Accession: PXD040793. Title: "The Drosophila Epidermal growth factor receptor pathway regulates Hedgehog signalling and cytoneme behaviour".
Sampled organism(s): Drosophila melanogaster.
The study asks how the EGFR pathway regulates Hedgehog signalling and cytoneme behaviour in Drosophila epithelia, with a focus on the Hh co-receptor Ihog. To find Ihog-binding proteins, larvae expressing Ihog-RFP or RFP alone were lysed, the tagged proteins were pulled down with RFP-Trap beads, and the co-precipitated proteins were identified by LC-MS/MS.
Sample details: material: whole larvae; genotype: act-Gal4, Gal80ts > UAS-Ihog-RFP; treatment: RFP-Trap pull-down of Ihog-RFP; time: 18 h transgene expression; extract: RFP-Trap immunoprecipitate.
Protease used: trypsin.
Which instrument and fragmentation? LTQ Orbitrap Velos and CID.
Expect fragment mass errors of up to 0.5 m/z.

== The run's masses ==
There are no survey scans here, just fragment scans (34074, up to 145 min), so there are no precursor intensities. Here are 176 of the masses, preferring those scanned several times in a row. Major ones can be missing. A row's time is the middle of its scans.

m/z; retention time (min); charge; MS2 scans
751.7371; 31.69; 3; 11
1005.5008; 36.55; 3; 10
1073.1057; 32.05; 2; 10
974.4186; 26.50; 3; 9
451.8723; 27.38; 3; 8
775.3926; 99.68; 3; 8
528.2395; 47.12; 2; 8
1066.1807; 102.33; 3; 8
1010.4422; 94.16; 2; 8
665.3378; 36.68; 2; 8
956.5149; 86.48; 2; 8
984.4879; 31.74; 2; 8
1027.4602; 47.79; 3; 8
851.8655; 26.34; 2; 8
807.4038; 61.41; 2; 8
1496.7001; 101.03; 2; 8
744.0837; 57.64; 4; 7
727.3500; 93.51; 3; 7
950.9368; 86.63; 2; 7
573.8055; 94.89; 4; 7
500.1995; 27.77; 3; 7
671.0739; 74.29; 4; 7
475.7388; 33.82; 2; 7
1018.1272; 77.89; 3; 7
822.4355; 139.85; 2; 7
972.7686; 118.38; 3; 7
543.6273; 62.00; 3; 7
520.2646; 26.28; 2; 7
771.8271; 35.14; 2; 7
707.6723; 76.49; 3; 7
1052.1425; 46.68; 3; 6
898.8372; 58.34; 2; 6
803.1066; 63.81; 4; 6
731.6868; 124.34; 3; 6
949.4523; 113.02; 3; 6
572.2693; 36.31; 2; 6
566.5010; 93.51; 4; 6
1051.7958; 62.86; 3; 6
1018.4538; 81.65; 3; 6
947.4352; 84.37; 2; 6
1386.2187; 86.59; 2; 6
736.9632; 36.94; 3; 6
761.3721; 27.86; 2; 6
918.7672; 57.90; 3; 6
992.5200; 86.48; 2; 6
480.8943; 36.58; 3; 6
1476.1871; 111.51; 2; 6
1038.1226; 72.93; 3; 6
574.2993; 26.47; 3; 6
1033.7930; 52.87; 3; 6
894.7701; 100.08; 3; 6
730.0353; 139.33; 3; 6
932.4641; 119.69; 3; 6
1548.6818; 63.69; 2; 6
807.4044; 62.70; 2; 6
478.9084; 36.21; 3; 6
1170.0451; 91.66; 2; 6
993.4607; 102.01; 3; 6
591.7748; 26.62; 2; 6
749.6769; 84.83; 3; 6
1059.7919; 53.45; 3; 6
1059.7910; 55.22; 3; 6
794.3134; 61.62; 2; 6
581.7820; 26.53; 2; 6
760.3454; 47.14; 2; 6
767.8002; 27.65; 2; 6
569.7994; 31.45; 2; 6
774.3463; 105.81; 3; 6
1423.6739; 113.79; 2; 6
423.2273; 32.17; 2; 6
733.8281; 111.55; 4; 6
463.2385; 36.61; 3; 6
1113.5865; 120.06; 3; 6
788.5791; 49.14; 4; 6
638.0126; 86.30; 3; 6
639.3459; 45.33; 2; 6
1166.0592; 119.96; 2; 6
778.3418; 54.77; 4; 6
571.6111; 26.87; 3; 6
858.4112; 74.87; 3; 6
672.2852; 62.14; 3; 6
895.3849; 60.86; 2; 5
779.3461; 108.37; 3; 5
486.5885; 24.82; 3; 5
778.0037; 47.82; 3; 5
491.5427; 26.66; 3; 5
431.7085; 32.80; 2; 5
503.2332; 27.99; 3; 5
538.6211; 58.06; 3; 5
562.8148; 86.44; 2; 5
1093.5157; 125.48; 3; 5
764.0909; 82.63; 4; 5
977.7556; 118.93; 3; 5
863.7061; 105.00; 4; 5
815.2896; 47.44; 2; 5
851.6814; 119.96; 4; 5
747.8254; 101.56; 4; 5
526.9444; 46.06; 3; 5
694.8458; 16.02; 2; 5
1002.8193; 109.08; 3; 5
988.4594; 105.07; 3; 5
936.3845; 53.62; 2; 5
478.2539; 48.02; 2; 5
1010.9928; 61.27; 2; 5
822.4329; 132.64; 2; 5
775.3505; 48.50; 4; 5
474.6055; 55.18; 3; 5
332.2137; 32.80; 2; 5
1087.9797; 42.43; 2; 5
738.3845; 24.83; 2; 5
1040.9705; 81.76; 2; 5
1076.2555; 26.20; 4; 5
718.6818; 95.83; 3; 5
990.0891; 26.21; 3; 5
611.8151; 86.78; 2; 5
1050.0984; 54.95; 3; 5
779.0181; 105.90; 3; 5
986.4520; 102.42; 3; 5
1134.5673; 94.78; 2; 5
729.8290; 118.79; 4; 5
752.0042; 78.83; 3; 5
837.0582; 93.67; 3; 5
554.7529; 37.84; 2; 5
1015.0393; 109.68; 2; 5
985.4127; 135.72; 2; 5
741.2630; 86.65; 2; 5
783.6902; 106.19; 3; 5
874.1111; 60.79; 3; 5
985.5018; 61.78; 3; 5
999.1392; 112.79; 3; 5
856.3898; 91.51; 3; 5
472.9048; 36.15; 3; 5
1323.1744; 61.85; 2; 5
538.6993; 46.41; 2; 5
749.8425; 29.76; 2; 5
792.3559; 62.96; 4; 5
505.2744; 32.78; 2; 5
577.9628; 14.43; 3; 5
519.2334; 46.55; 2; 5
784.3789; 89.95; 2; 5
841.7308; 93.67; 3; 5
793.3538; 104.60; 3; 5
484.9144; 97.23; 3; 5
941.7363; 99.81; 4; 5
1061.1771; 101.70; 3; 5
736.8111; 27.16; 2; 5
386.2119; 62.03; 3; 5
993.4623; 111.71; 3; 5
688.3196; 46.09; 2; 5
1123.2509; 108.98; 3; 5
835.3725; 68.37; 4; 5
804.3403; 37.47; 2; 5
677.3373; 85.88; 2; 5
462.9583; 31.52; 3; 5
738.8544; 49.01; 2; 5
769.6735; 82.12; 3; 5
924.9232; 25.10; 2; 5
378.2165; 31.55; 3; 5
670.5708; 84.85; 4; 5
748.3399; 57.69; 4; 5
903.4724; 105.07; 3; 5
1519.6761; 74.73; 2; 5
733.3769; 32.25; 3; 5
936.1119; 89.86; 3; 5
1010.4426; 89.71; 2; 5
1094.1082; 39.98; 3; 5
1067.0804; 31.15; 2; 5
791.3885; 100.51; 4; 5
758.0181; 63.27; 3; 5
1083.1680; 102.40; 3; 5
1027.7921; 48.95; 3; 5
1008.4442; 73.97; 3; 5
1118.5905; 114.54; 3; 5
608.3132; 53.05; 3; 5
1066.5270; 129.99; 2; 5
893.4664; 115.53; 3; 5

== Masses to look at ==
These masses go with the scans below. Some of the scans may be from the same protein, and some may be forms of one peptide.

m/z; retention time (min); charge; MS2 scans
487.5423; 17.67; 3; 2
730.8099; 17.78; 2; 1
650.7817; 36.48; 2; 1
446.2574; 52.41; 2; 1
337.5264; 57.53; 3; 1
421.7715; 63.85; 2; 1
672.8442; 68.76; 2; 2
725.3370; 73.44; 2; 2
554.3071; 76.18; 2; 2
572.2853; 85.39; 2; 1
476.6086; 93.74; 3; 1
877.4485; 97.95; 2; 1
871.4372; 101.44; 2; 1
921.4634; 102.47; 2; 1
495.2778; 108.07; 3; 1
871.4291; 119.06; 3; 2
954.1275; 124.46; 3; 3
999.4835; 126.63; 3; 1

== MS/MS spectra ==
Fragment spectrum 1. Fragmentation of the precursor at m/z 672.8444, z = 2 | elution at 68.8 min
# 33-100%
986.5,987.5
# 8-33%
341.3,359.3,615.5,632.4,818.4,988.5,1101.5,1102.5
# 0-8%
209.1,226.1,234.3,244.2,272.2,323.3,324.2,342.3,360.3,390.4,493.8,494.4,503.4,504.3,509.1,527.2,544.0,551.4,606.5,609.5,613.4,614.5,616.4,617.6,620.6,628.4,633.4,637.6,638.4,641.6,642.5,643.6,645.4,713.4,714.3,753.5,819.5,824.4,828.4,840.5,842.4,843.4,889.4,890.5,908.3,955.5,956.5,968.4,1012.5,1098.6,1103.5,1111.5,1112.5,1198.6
Peak annotations: 234.3: y2 +SK, 503.4: y5 +IGV, 632.4: y6 +E, 818.4: y7 +W, 889.4: y8 +A, 986.5: y9 +P, 493.8: y9(2+), 1101.5: y10 +D, 551.4: y10(2+), 615.5: y11(2+) +K, 244.2: b2 +DK, 359.3: b3 +D, 527.2: b5 +PA, 713.4: b6 +W, 842.4: b7 +E, 955.5: b8 +I, 1012.5: b9 +G, 1111.5: b10 +V, 1198.6: b11 +S, 226.1: b2-H2O, 341.3: b3-H2O, 824.4: b7-H2O, 360.3: b3 13C, 504.3: y5 13C, 714.3: b6 13C, 819.5: y7 13C, 843.4: b7 13C, 890.5: y8 13C, 956.5: b8 13C, 987.5: y9 13C, 1102.5: y10 13C, 1112.5: b10 13C
Hits: {"DKDPAWEIGVSK": "firm"}
From: SET and MYND domain containing, arthropod-specific, member 9, isoform A (SmydA-9, Q9W373)

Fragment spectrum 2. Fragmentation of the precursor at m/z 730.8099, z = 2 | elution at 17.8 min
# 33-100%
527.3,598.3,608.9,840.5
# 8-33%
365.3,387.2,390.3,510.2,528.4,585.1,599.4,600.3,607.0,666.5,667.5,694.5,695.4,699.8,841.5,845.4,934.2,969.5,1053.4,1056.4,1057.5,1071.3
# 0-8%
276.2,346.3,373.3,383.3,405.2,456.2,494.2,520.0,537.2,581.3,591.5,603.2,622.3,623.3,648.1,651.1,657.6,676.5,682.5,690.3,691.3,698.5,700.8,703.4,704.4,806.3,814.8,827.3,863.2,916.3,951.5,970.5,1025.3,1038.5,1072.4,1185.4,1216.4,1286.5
Peak annotations: 276.2: y2 +TR, 390.3: y3 +N, 527.3: y4 +H, 598.3: y5 +A, 840.5: y7 +EL, 969.5: y8 +E, 1056.4: y9 +S, 1216.4: y10 +C[+57.0215], 608.9: y10(2+), 666.5: y11(2+) +D, 405.2: b3 +EDC[+57.0215], 863.2: b7, 934.2: b8 +A, 1071.3: b9 +H, 1185.4: b10 +N, 1286.5: b11 +T, 510.2: y4-NH3, 581.3: y5-NH3, 951.5: y8-H2O, 1038.5: y9-H2O, 387.2: b3-H2O, 603.2: b5-H2O, 845.4: b7-H2O, 916.3: b8-H2O, 1053.4: b9-H2O, 528.4: y4 13C, 599.4: y5 13C, 841.5: y7 13C, 970.5: y8 13C, 1057.5: y9 13C, 1072.4: b9 13C
Hits: {"EDC[+57.0215]SEELAHNTR": "firm"}
From: SET and MYND domain containing, arthropod-specific, member 9, isoform A (SmydA-9, Q9W373)

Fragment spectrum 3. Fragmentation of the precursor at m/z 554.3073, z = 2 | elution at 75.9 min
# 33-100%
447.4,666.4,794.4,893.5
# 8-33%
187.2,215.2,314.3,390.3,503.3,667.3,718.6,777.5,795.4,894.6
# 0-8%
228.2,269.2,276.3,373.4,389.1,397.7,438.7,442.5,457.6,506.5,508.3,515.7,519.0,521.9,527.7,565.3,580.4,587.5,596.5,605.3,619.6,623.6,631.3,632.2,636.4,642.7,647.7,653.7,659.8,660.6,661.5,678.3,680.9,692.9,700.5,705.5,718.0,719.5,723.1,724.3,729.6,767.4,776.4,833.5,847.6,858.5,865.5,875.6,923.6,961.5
Peak annotations: 276.3: y2 +EK, 390.3: y3 +N, 503.3: y4 +L, 666.4: y5 +Y, 794.4: y6 +Q, 893.5: y7 +V, 447.4: y7(2+), 215.2: b2 +TL, 314.3: b3 +V, 442.5: b4 +Q, 605.3: b5 +Y, 718.6: b6 +L, 961.5: b8 +NE, 776.4: y6-H2O, 875.6: y7-H2O, 700.5: b6-H2O, 187.2: a2, 667.3: y5 13C, 719.5: b6 13C, 795.4: y6 13C, 894.6: y7 13C
Hits: {"TLVQYLNEK": "firm"}
From: SET and MYND domain containing, arthropod-specific, member 9, isoform A (SmydA-9, Q9W373)

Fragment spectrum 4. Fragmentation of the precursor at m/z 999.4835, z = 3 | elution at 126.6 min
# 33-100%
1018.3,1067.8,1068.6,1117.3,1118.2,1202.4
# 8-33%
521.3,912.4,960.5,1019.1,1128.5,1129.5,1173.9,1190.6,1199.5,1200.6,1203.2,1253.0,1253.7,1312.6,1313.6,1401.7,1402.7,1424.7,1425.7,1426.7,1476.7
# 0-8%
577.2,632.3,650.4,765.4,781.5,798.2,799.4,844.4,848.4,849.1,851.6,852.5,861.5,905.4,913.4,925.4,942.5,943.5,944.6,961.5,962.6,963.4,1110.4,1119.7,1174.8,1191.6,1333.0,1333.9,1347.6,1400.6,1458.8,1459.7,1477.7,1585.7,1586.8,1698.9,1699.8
Peak annotations: 1190.6: y9, 1424.7: y11 +PH, 798.2: y13(2+) +GL, 848.4: y14(2+) +T, 1018.3: y17(2+) +PEI, 1067.8: y18(2+) +V, 1117.3: y19(2+) +V, 1173.9: y20(2+) +L, 1202.4: y21(2+) +G, 1253.0: y22(2+) +T, 1333.0: y23(2+) +C[+57.0215], 861.5: b8, 960.5: b9 +V, 1400.6: b13, 632.3: b6-NH3, 844.4: b8-NH3, 1191.6: y9 13C
Hits: {"DTNC[+57.0215]TGLVVPEITGLPHPNWNC[+57.0215]LVC[+57.0215]K picked at isotope +2": "tentative", "DTNC[+57.0215]TGLVVPEITGLPHPNWN[+0.9840]C[+57.0215]LVC[+57.0215]K picked at isotope +1": "speculative", "DTNC[+57.0215]TGLVVPEITGLPHPN[+0.9840]WNC[+57.0215]LVC[+57.0215]K picked at isotope +1": "speculative"}
A deamidated peptide is hard to tell from a heavier isotope of the unmodified one.
From: SET and MYND domain containing, arthropod-specific, member 9, isoform A (SmydA-9, Q9W373)

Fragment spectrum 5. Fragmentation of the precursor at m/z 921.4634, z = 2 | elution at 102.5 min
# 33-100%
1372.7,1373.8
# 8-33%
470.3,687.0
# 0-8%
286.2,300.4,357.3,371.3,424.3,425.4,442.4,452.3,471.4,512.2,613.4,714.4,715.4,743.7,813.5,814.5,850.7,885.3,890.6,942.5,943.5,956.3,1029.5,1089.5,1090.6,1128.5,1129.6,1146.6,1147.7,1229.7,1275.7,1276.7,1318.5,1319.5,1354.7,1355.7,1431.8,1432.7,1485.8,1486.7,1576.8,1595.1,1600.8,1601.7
Peak annotations: 613.4: y5, 714.4: y6 +T, 813.5: y7 +V, 942.5: y8 +E, 1089.5: y9 +F, 1146.6: y10 +G, 1372.7: y12 +PE, 687.0: y12(2+), 1485.8: y13 +I, 743.7: y13(2+), 1600.8: y14 +D, 850.7: y15(2+) +V, 357.3: b4, 470.3: b5 +I, 1029.5: b10, 1229.7: b12 +VT, 1431.8: b14 +TT, 1354.7: y12-H2O, 1576.8: b15-H2O, 442.4: a5, 471.4: b5 13C, 715.4: y6 13C, 814.5: y7 13C, 943.5: y8 13C, 1090.6: y9 13C, 1147.7: y10 13C, 1373.8: y12 13C, 1486.7: y13 13C, 1601.7: y14 13C
Hits: {"AAVDIPEGFEVTTTYTK": "firm"}
From: SET and MYND domain containing, arthropod-specific, member 9, isoform A (SmydA-9, Q9W373)

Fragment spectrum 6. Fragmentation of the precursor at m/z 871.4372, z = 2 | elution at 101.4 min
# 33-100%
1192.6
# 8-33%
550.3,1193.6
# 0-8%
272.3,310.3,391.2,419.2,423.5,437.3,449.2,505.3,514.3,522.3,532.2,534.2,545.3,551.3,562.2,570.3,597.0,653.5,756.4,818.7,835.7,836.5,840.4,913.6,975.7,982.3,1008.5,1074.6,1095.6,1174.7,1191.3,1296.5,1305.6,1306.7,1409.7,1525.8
Peak annotations: 545.3: y5, 1095.6: y10, 1192.6: y11 +P, 597.0: y11(2+), 1305.6: y12 +I, 653.5: y12(2+), 437.3: b4, 550.3: b5 +I, 1409.7: b13, 419.2: b4-H2O, 532.2: b5-H2O, 522.3: a5, 551.3: b5 13C, 1193.6: y11 13C, 1306.7: y12 13C
Hits: {"SDSFIPSSNYVVIDAK": "good"}
From: SET and MYND domain containing, arthropod-specific, member 9, isoform A (SmydA-9, Q9W373)

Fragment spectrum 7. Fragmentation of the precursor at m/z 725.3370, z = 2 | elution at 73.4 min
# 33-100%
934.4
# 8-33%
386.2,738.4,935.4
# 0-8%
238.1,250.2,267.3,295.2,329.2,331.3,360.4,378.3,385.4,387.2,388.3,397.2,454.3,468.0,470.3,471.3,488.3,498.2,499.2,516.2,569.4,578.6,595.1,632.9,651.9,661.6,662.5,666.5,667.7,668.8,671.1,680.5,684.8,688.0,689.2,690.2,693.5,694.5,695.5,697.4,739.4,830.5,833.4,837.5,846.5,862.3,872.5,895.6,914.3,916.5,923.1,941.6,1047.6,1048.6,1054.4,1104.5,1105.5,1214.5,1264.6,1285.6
Peak annotations: 378.3: y3 +C[+57.0215]AK, 738.4: y6 +C[+57.0215]SL, 837.5: y7 +V, 934.4: y8 +P, 468.0: y8(2+), 1104.5: y10 +GL, 1264.6: y11 +C[+57.0215], 632.9: y11(2+), 661.6: y12(2+) +G, 516.2: b5, 329.2: b3-NH3, 386.2: b4-NH3, 498.2: b5-H2O, 694.5: b7-H2O, 1054.4: b10-H2O, 1214.5: b11-H2O, 387.2: b4-NH3 13C, 739.4: y6 13C, 935.4: y8 13C, 1105.5: y10 13C
Hits: {"QGC[+57.0215]GLPVC[+57.0215]SLC[+57.0215]AK": "firm"}
From: SET and MYND domain containing, arthropod-specific, member 9, isoform A (SmydA-9, Q9W373)

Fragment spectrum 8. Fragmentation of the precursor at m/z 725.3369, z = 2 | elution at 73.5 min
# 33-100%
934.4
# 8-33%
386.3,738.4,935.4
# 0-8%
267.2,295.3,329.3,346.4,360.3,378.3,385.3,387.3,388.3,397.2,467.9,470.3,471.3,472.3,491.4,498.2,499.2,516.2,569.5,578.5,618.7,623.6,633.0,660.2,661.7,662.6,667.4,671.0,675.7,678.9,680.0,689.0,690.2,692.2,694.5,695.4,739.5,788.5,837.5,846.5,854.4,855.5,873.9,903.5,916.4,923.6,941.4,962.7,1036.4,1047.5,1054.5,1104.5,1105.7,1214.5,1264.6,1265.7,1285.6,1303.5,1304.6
Same precursor as scan 7 and at about the same time. The peaks in common include that scan's b5, y6, y8, y8(2+), y10, y11 and y11(2+).
Peak annotations: 578.5: y5, 738.4: y6 +C[+57.0215], 934.4: y8 +PV, 467.9: y8(2+), 1047.5: y9 +L, 1104.5: y10 +G, 1264.6: y11 +C[+57.0215], 633.0: y11(2+), 516.2: b5, 329.3: b3-NH3, 386.3: b4-NH3, 498.2: b5-H2O, 1214.5: b11-H2O, 387.3: b4-NH3 13C, 739.5: y6 13C, 935.4: y8 13C, 1105.7: y10 13C, 1265.7: y11 13C
Hits: {"QGC[+57.0215]GLPVC[+57.0215]SLC[+57.0215]AK": "firm"}
From: SET and MYND domain containing, arthropod-specific, member 9, isoform A (SmydA-9, Q9W373)

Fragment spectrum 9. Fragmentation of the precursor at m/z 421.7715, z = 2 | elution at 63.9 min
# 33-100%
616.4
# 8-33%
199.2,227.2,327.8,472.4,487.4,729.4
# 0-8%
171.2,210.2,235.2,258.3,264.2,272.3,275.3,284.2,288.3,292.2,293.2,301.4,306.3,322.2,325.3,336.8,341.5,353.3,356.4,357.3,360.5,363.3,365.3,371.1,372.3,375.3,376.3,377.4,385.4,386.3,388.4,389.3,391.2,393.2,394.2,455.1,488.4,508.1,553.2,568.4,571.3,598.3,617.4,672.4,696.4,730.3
Peak annotations: 275.3: y2 +QK, 388.4: y3 +L, 487.4: y4 +V, 616.4: y5 +E, 729.4: y6 +L, 365.3: y6(2+), 227.2: b2 +LL, 696.4: b6, 199.2: a2, 389.3: y3 13C, 488.4: y4 13C, 617.4: y5 13C, 730.3: y6 13C
Hits: {"LLEVLQK": "firm"}
From: SET and MYND domain containing, arthropod-specific, member 9, isoform A (SmydA-9, Q9W373)

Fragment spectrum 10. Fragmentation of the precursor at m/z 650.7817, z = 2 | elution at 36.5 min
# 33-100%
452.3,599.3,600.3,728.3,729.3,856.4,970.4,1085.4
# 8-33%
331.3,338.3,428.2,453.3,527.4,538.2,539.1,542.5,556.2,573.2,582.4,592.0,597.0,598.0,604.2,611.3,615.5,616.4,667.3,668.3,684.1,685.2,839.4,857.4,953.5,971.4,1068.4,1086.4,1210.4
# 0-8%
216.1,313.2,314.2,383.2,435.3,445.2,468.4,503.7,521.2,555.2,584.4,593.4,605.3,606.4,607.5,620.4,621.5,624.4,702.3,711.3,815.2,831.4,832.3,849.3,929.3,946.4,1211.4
Peak annotations: 338.3: y2 +YR, 452.3: y3 +N, 599.3: y4 +F, 728.3: y5 +E, 856.4: y6 +Q, 970.4: y7 +N, 1085.4: y8 +D, 216.1: b2 +TN, 331.3: b3 +D, 445.2: b4 +N, 573.2: b5 +Q, 702.3: b6 +E, 849.3: b7 +F, 435.3: y3-NH3, 711.3: y5-NH3, 839.4: y6-NH3, 953.5: y7-NH3, 1068.4: y8-NH3, 313.2: b3-H2O, 428.2: b4-NH3, 555.2: b5-H2O, 556.2: b5-NH3, 684.1: b6-H2O, 685.2: b6-NH3, 831.4: b7-H2O, 832.3: b7-NH3, 946.4: b8-NH3, 453.3: y3 13C, 600.3: y4 13C, 729.3: y5 13C, 857.4: y6 13C, 971.4: y7 13C, 1086.4: y8 13C
Hits: {"TNDNQEFNYR": "firm"}
From: SET and MYND domain containing, arthropod-specific, member 9, isoform A (SmydA-9, Q9W373)

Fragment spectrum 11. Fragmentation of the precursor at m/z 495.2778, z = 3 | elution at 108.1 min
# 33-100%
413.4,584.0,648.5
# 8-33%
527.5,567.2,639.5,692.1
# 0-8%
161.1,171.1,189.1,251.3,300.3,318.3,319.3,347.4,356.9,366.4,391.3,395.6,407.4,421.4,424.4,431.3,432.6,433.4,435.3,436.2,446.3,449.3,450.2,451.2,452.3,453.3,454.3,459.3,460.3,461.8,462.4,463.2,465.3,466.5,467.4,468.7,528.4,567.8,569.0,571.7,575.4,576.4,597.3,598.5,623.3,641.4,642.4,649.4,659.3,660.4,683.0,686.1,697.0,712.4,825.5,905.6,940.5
Peak annotations: 391.3: y3 +PFK, 575.4: y5 +LA, 712.4: y6 +H, 356.9: y6(2+), 413.4: y7(2+) +L, 940.5: y8 +D, 527.5: y9(2+) +L, 584.0: y10(2+) +L, 648.5: y11(2+) +E, 692.1: y12(2+) +S, 189.1: b2 +TS, 431.3: b4 +EL, 639.5: y11-H2O(2+), 683.0: y12-H2O(2+), 641.4: b6-H2O, 161.1: a2, 576.4: y5 13C
Hits: {"TSELLDLHLAPFK": "firm"}
From: SET and MYND domain containing, arthropod-specific, member 9, isoform A (SmydA-9, Q9W373)

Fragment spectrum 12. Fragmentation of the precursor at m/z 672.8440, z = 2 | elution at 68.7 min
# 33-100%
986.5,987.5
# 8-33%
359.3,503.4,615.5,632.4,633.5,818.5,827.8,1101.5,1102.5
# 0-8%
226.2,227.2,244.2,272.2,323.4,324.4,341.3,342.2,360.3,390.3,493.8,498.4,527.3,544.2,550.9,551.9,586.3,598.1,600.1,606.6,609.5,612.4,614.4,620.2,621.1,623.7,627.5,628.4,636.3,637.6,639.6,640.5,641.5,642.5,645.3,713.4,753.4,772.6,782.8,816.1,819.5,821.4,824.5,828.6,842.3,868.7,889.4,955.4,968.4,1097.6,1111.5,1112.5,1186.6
The same precursor as scan 1 and at about the same time. The peaks in common include that scan's b10, y5, y6, y7, y8, y9, y10 and y11(2+).
Peak annotations: 390.3: y4, 503.4: y5 +I, 632.4: y6 +E, 818.5: y7 +W, 889.4: y8 +A, 986.5: y9 +P, 1101.5: y10 +D, 615.5: y11(2+) +K, 244.2: b2 +DK, 359.3: b3 +D, 527.3: b5 +PA, 713.4: b6 +W, 842.3: b7 +E, 955.4: b8 +I, 1111.5: b10 +GV, 614.4: y6-H2O, 226.2: b2-H2O, 341.3: b3-H2O, 824.5: b7-H2O, 360.3: b3 13C, 819.5: y7 13C, 987.5: y9 13C, 1102.5: y10 13C, 1112.5: b10 13C
Hits: {"DKDPAWEIGVSK": "firm"}
From: SET and MYND domain containing, arthropod-specific, member 9, isoform A (SmydA-9, Q9W373)

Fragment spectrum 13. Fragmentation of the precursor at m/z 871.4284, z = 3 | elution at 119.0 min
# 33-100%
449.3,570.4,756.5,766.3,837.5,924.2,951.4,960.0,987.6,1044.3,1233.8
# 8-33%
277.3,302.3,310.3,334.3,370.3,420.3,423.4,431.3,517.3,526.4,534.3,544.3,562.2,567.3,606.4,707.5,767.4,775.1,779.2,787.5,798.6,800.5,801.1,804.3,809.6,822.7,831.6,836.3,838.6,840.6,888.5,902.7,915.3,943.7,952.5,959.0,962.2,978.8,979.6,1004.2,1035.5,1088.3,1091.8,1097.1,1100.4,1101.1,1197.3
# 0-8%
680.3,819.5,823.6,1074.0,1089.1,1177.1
Peak annotations: 420.3: y3 +C[+57.0215]LK, 606.4: y5 +SV, 766.3: y6 +C[+57.0215], 837.5: y7 +A, 951.4: y8 +N, 902.7: y16(2+), 959.0: y17(2+) +L, 987.6: y18(2+) +G, 1044.3: y19(2+) +I, 1100.4: y20(2+) +L, 804.3: y22(3+) +PL, 526.4: b5, 809.6: b8 +IGL, 775.1: b15(2+), 888.5: b17(2+) +LN, 924.2: b18(2+) +A, 1004.2: b19(2+) +C[+57.0215], 1097.1: b21(2+) +SV, 1177.1: b22(2+) +C[+57.0215], 1233.8: b23(2+) +L, 819.5: y7-H2O, 831.6: b16(2+) or y14(2+), 1088.3: b21-H2O(2+) or b11, 767.4: y6 13C, 838.6: y7 13C, 952.5: y8 13C
Hits: {"DSPLLIGLAAHEEDSLNAC[+57.0215]SVC[+57.0215]LK": "firm"}
From: SET and MYND domain containing, arthropod-specific, member 9, isoform A (SmydA-9, Q9W373)

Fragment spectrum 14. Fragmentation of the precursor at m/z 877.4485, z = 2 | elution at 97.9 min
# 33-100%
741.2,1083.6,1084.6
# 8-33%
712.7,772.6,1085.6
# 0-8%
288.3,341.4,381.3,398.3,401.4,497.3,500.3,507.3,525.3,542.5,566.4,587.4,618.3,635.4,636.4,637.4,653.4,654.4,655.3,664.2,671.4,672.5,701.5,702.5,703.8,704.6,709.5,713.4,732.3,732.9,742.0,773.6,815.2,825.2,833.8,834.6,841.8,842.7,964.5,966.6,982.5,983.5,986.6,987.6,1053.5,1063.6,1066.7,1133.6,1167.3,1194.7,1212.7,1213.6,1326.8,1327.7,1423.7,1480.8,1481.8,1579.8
Peak annotations: 401.4: y3 +IIR, 587.4: y5 +SV, 701.5: y6 +N, 772.6: y7 +A, 986.6: y9 +DV, 1083.6: y10 +P, 1212.7: y11 +E, 712.7: y13(2+) +PN, 1480.8: y14 +G, 741.2: y14(2+), 671.4: b6, 982.5: b9 +PDV, 1053.5: b10 +A, 525.3: b5-NH3, 653.4: b6-H2O, 672.5: b6 13C, 702.5: y6 13C, 773.6: y7 13C, 983.5: b9 13C, 1084.6: y10 13C, 1213.6: y11 13C, 1481.8: y14 13C
Hits: {"SWGPNEPDVANSVIIR": "firm"}
From: SET and MYND domain containing, arthropod-specific, member 9, isoform A (SmydA-9, Q9W373)

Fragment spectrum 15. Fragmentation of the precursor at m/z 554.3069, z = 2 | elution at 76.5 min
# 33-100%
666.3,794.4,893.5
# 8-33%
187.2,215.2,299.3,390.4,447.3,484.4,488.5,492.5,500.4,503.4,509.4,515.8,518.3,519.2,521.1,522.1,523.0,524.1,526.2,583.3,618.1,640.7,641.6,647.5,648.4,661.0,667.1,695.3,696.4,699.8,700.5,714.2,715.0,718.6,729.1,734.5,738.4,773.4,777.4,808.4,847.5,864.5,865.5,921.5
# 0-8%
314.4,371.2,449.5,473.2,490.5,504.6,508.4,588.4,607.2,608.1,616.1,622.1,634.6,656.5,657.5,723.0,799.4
Same precursor as scan 3. Recurring here: scan 3's b2, b3, y3, y4, y5, y6, y7 and y7(2+).
Peak annotations: 390.4: y3 +NEK, 503.4: y4 +L, 666.3: y5 +Y, 794.4: y6 +Q, 893.5: y7 +V, 447.3: y7(2+), 215.2: b2 +TL, 314.4: b3 +V, 777.4: y6-NH3, 588.4: b5-NH3, 700.5: b6-H2O, 187.2: a2
Hits: {"TLVQYLNEK": "firm"}
From: SET and MYND domain containing, arthropod-specific, member 9, isoform A (SmydA-9, Q9W373)

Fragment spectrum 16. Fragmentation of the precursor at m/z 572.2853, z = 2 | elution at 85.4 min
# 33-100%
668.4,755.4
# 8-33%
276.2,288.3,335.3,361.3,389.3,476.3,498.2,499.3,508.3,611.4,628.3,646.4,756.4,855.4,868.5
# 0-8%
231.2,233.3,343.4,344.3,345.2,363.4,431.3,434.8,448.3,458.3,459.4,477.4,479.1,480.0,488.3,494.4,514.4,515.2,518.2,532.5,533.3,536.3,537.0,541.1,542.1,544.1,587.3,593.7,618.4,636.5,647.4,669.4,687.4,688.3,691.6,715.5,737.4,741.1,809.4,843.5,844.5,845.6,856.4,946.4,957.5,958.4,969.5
Peak annotations: 335.3: y2 +C[+57.0215]R, 498.2: y3 +Y, 611.4: y4 +L, 668.4: y5 +G, 755.4: y6 +S, 868.5: y7 +I, 508.3: y8(2+) +F, 276.2: b3 +GAF, 389.3: b4 +I, 476.3: b5 +S, 533.3: b6 +G, 646.4: b7 +L, 809.4: b8 +Y, 969.5: b9 +C[+57.0215], 737.4: y6-H2O, 458.3: b5-H2O, 515.2: b6-H2O, 628.3: b7-H2O, 361.3: a4, 448.3: a5, 618.4: a7, 477.4: b5 13C, 499.3: y3 13C, 647.4: b7 13C, 669.4: y5 13C, 756.4: y6 13C
Hits: {"GAFISGLYC[+57.0215]R": "firm"}
From: SET and MYND domain containing, arthropod-specific, member 9, isoform A (SmydA-9, Q9W373)

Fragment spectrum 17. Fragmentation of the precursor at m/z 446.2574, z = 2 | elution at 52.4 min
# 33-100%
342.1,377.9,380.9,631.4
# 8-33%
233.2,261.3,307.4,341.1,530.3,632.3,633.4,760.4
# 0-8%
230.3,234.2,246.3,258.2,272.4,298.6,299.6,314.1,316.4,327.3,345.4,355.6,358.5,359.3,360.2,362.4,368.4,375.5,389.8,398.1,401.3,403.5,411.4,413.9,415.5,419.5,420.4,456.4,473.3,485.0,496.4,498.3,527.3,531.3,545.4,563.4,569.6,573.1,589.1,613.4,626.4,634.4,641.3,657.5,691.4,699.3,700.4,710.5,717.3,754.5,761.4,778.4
Peak annotations: 246.3: y2 +AR, 359.3: y3 +I, 473.3: y4 +N, 530.3: y5 +G, 631.4: y6 +T, 316.4: y6(2+), 778.4: y7 +F, 389.8: y7(2+), 261.3: b2 +LF, 362.4: b3 +T, 341.1: y3-H2O, 613.4: y6-H2O, 307.4: y6-H2O(2+), 760.4: y7-H2O, 380.9: y7-H2O(2+), 401.3: b4-H2O, 233.2: a2, 531.3: y5 13C, 632.3: y6 13C
Hits: {"LFTGNIAR": "firm"}
From: SET and MYND domain containing, arthropod-specific, member 9, isoform A (SmydA-9, Q9W373)

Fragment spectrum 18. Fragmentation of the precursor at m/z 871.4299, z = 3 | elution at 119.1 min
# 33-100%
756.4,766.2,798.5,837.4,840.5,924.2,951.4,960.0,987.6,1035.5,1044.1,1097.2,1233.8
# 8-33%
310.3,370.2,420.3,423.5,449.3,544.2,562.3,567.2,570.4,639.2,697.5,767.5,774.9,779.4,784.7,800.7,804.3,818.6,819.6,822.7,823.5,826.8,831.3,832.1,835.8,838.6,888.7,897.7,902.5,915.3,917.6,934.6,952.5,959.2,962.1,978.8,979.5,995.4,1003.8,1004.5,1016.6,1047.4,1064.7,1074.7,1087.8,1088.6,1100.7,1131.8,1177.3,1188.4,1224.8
Same precursor as scan 13 and at about the same time. Shared peaks include that scan's y7, y8, y16(2+), y17(2+), y18(2+), y19(2+), y20(2+) and y22(3+).
Peak annotations: 420.3: y3 +C[+57.0215]LK, 766.2: y6 +C[+57.0215]SV, 837.4: y7 +A, 951.4: y8 +N, 902.5: y16(2+), 959.2: y17(2+) +L, 987.6: y18(2+) +G, 1044.1: y19(2+) +I, 1100.7: y20(2+) +L, 804.3: y22(3+) +PL, 639.2: b6, 1088.6: b11, 774.9: b15(2+), 888.7: b17(2+) +LN, 924.2: b18(2+) +A, 1003.8: b19(2+) +C[+57.0215], 1097.2: b21(2+) +SV, 1177.3: b22(2+) +C[+57.0215], 1233.8: b23(2+) +L, 831.3: y14(2+) or b16(2+), 1047.4: b20(2+) or y9-NH3, 952.5: y8 13C
Hits: {"DSPLLIGLAAHEEDSLNAC[+57.0215]SVC[+57.0215]LK": "firm"}
From: SET and MYND domain containing, arthropod-specific, member 9, isoform A (SmydA-9, Q9W373)

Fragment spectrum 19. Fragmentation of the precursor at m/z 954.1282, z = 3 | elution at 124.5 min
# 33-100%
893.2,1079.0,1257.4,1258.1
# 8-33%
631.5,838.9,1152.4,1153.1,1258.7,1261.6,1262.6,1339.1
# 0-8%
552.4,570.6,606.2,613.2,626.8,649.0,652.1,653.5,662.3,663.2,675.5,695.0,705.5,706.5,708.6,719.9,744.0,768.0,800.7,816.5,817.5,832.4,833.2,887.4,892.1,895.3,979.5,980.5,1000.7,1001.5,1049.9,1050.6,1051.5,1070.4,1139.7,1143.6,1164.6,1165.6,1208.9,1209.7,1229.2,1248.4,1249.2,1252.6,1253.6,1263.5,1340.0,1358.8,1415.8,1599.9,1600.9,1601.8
Peak annotations: 552.4: y4, 653.5: y5 +T, 816.5: y6 +Y, 979.5: y7 +Y, 1050.6: y8 +A, 1164.6: y9 +N, 1261.6: y10 +P, 631.5: y10(2+), 1000.7: y16(2+), 1152.4: y19(2+) +FGV, 1208.9: y20(2+) +L, 1257.4: y21(2+) +P, 1339.1: y22(2+) +Y, 744.0: b13(2+), 1599.9: b14 +I, 817.5: y6 13C, 1051.5: y8 13C, 1165.6: y9 13C, 1262.6: y10 13C, 1600.9: b14 13C
Hits: {"ALYPLFGVVNHDC[+57.0215]IPNAYYTFEEK": "firm"}
From: SET and MYND domain containing, arthropod-specific, member 9, isoform A (SmydA-9, Q9W373)

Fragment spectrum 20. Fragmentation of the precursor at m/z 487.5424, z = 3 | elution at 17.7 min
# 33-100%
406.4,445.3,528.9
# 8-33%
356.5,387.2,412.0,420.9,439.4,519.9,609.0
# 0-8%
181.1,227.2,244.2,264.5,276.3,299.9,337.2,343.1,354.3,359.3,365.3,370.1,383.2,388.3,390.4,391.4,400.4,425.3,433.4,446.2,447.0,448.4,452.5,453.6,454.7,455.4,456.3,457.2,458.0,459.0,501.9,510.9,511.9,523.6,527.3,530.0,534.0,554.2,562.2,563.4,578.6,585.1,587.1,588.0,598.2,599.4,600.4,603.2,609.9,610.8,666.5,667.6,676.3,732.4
Same neutral mass as scan 2, in a different charge state and at about the same time. The peaks in common include scan 2's y3, y4, y5, y10(2+) and y11(2+).
Peak annotations: 390.4: y3 +NTR, 527.3: y4 +H, 598.2: y5 +A, 299.9: y5(2+), 356.5: y6(2+) +L, 420.9: y7(2+) +E, 528.9: y9(2+) +SE, 609.0: y10(2+) +C[+57.0215], 406.4: y10(3+), 666.5: y11(2+) +D, 412.0: y7-H2O(2+), 519.9: y9-H2O(2+), 387.2: b3-H2O, 388.3: b3-H2O 13C, 391.4: y3 13C, 599.4: y5 13C
Hits: {"EDC[+57.0215]SEELAHNTR": "firm"}
From: SET and MYND domain containing, arthropod-specific, member 9, isoform A (SmydA-9, Q9W373)

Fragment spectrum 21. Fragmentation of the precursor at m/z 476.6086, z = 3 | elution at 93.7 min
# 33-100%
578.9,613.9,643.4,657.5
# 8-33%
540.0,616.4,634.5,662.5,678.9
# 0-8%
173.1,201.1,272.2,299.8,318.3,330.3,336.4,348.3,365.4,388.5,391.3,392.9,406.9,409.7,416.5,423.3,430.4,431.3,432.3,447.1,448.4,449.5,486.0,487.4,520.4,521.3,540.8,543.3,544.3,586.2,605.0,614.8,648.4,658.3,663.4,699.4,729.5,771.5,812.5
Compared with scan 9, this peptide measures about 585.28 Da heavier. The peaks in common include that scan's y4, y5 and y6.
Peak annotations: 487.4: y4, 616.4: y5 +E, 729.5: y6 +L, 543.3: y9(2+) +DKL, 578.9: y10(2+) +A, 643.4: y11(2+) +E, 678.9: y12(2+) +A, 699.4: b7, 634.5: y11-H2O(2+)
Hits: {"AAEADKLLEVLQK": "firm"}
From: SET and MYND domain containing, arthropod-specific, member 9, isoform A (SmydA-9, Q9W373)

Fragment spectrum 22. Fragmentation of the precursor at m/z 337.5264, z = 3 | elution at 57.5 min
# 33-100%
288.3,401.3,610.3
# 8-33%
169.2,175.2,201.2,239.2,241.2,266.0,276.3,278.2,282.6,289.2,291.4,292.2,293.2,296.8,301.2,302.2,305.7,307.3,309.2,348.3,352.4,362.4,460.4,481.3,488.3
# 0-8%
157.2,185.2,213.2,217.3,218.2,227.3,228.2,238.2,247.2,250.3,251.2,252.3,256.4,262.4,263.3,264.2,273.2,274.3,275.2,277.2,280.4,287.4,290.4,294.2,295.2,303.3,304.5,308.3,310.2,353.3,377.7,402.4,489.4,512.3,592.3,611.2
Peak annotations: 175.2: y1 +R, 288.3: y2 +L, 401.3: y3 +L, 201.2: y3(2+), 266.0: y4(2+) +E, 239.2: b2 +TH, 352.4: b3 +L, 481.3: b4 +E, 241.2: b4(2+), 610.3: b5 +E, 305.7: b5(2+), 362.4: b6(2+) +L, 157.2: y1-H2O, 296.8: b5-H2O(2+), 402.4: y3 13C, 611.2: b5 13C
Hits: {"THLEELLR": "firm"}
From: SET and MYND domain containing, arthropod-specific, member 9, isoform A (SmydA-9, Q9W373)

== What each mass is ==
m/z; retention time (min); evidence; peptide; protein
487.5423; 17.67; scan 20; EDC[+57.0215]SEELAHNTR; SmydA-9
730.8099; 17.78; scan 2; EDC[+57.0215]SEELAHNTR; SmydA-9
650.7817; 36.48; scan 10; TNDNQEFNYR; SmydA-9
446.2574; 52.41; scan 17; LFTGNIAR; SmydA-9
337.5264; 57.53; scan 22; THLEELLR; SmydA-9
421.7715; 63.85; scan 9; LLEVLQK; SmydA-9
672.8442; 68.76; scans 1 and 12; DKDPAWEIGVSK; SmydA-9
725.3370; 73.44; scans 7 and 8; QGC[+57.0215]GLPVC[+57.0215]SLC[+57.0215]AK; SmydA-9
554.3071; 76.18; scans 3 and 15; TLVQYLNEK; SmydA-9
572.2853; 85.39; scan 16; GAFISGLYC[+57.0215]R; SmydA-9
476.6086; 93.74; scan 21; AAEADKLLEVLQK; SmydA-9
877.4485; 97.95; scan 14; SWGPNEPDVANSVIIR; SmydA-9
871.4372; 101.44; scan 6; SDSFIPSSNYVVIDAK; SmydA-9
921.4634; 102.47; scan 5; AAVDIPEGFEVTTTYTK; SmydA-9
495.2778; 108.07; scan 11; TSELLDLHLAPFK; SmydA-9
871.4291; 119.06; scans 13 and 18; DSPLLIGLAAHEEDSLNAC[+57.0215]SVC[+57.0215]LK; SmydA-9
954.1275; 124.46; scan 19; ALYPLFGVVNHDC[+57.0215]IPNAYYTFEEK; SmydA-9
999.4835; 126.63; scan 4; DTNC[+57.0215]TGLVVPEITGLPHPNWNC[+57.0215]LVC[+57.0215]K picked at isotope +2 (uncertain); SmydA-9

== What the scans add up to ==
- Scans 1, 2, 3, 4, 5, 6, 7, 8, 9, 10, 11, 12, 13, 14, 15, 16, 17, 18, 19, 20, 21 and 22: 17 peptides of SET and MYND domain containing, arthropod-specific, member 9, isoform A (SmydA-9, Q9W373). These scans cover residues 7-31, 52-75, 86-98, 111-126, 198-231, 239-263, 287-322, 352-376, 388-399, 422-429 and 456-468 of its 500 residues.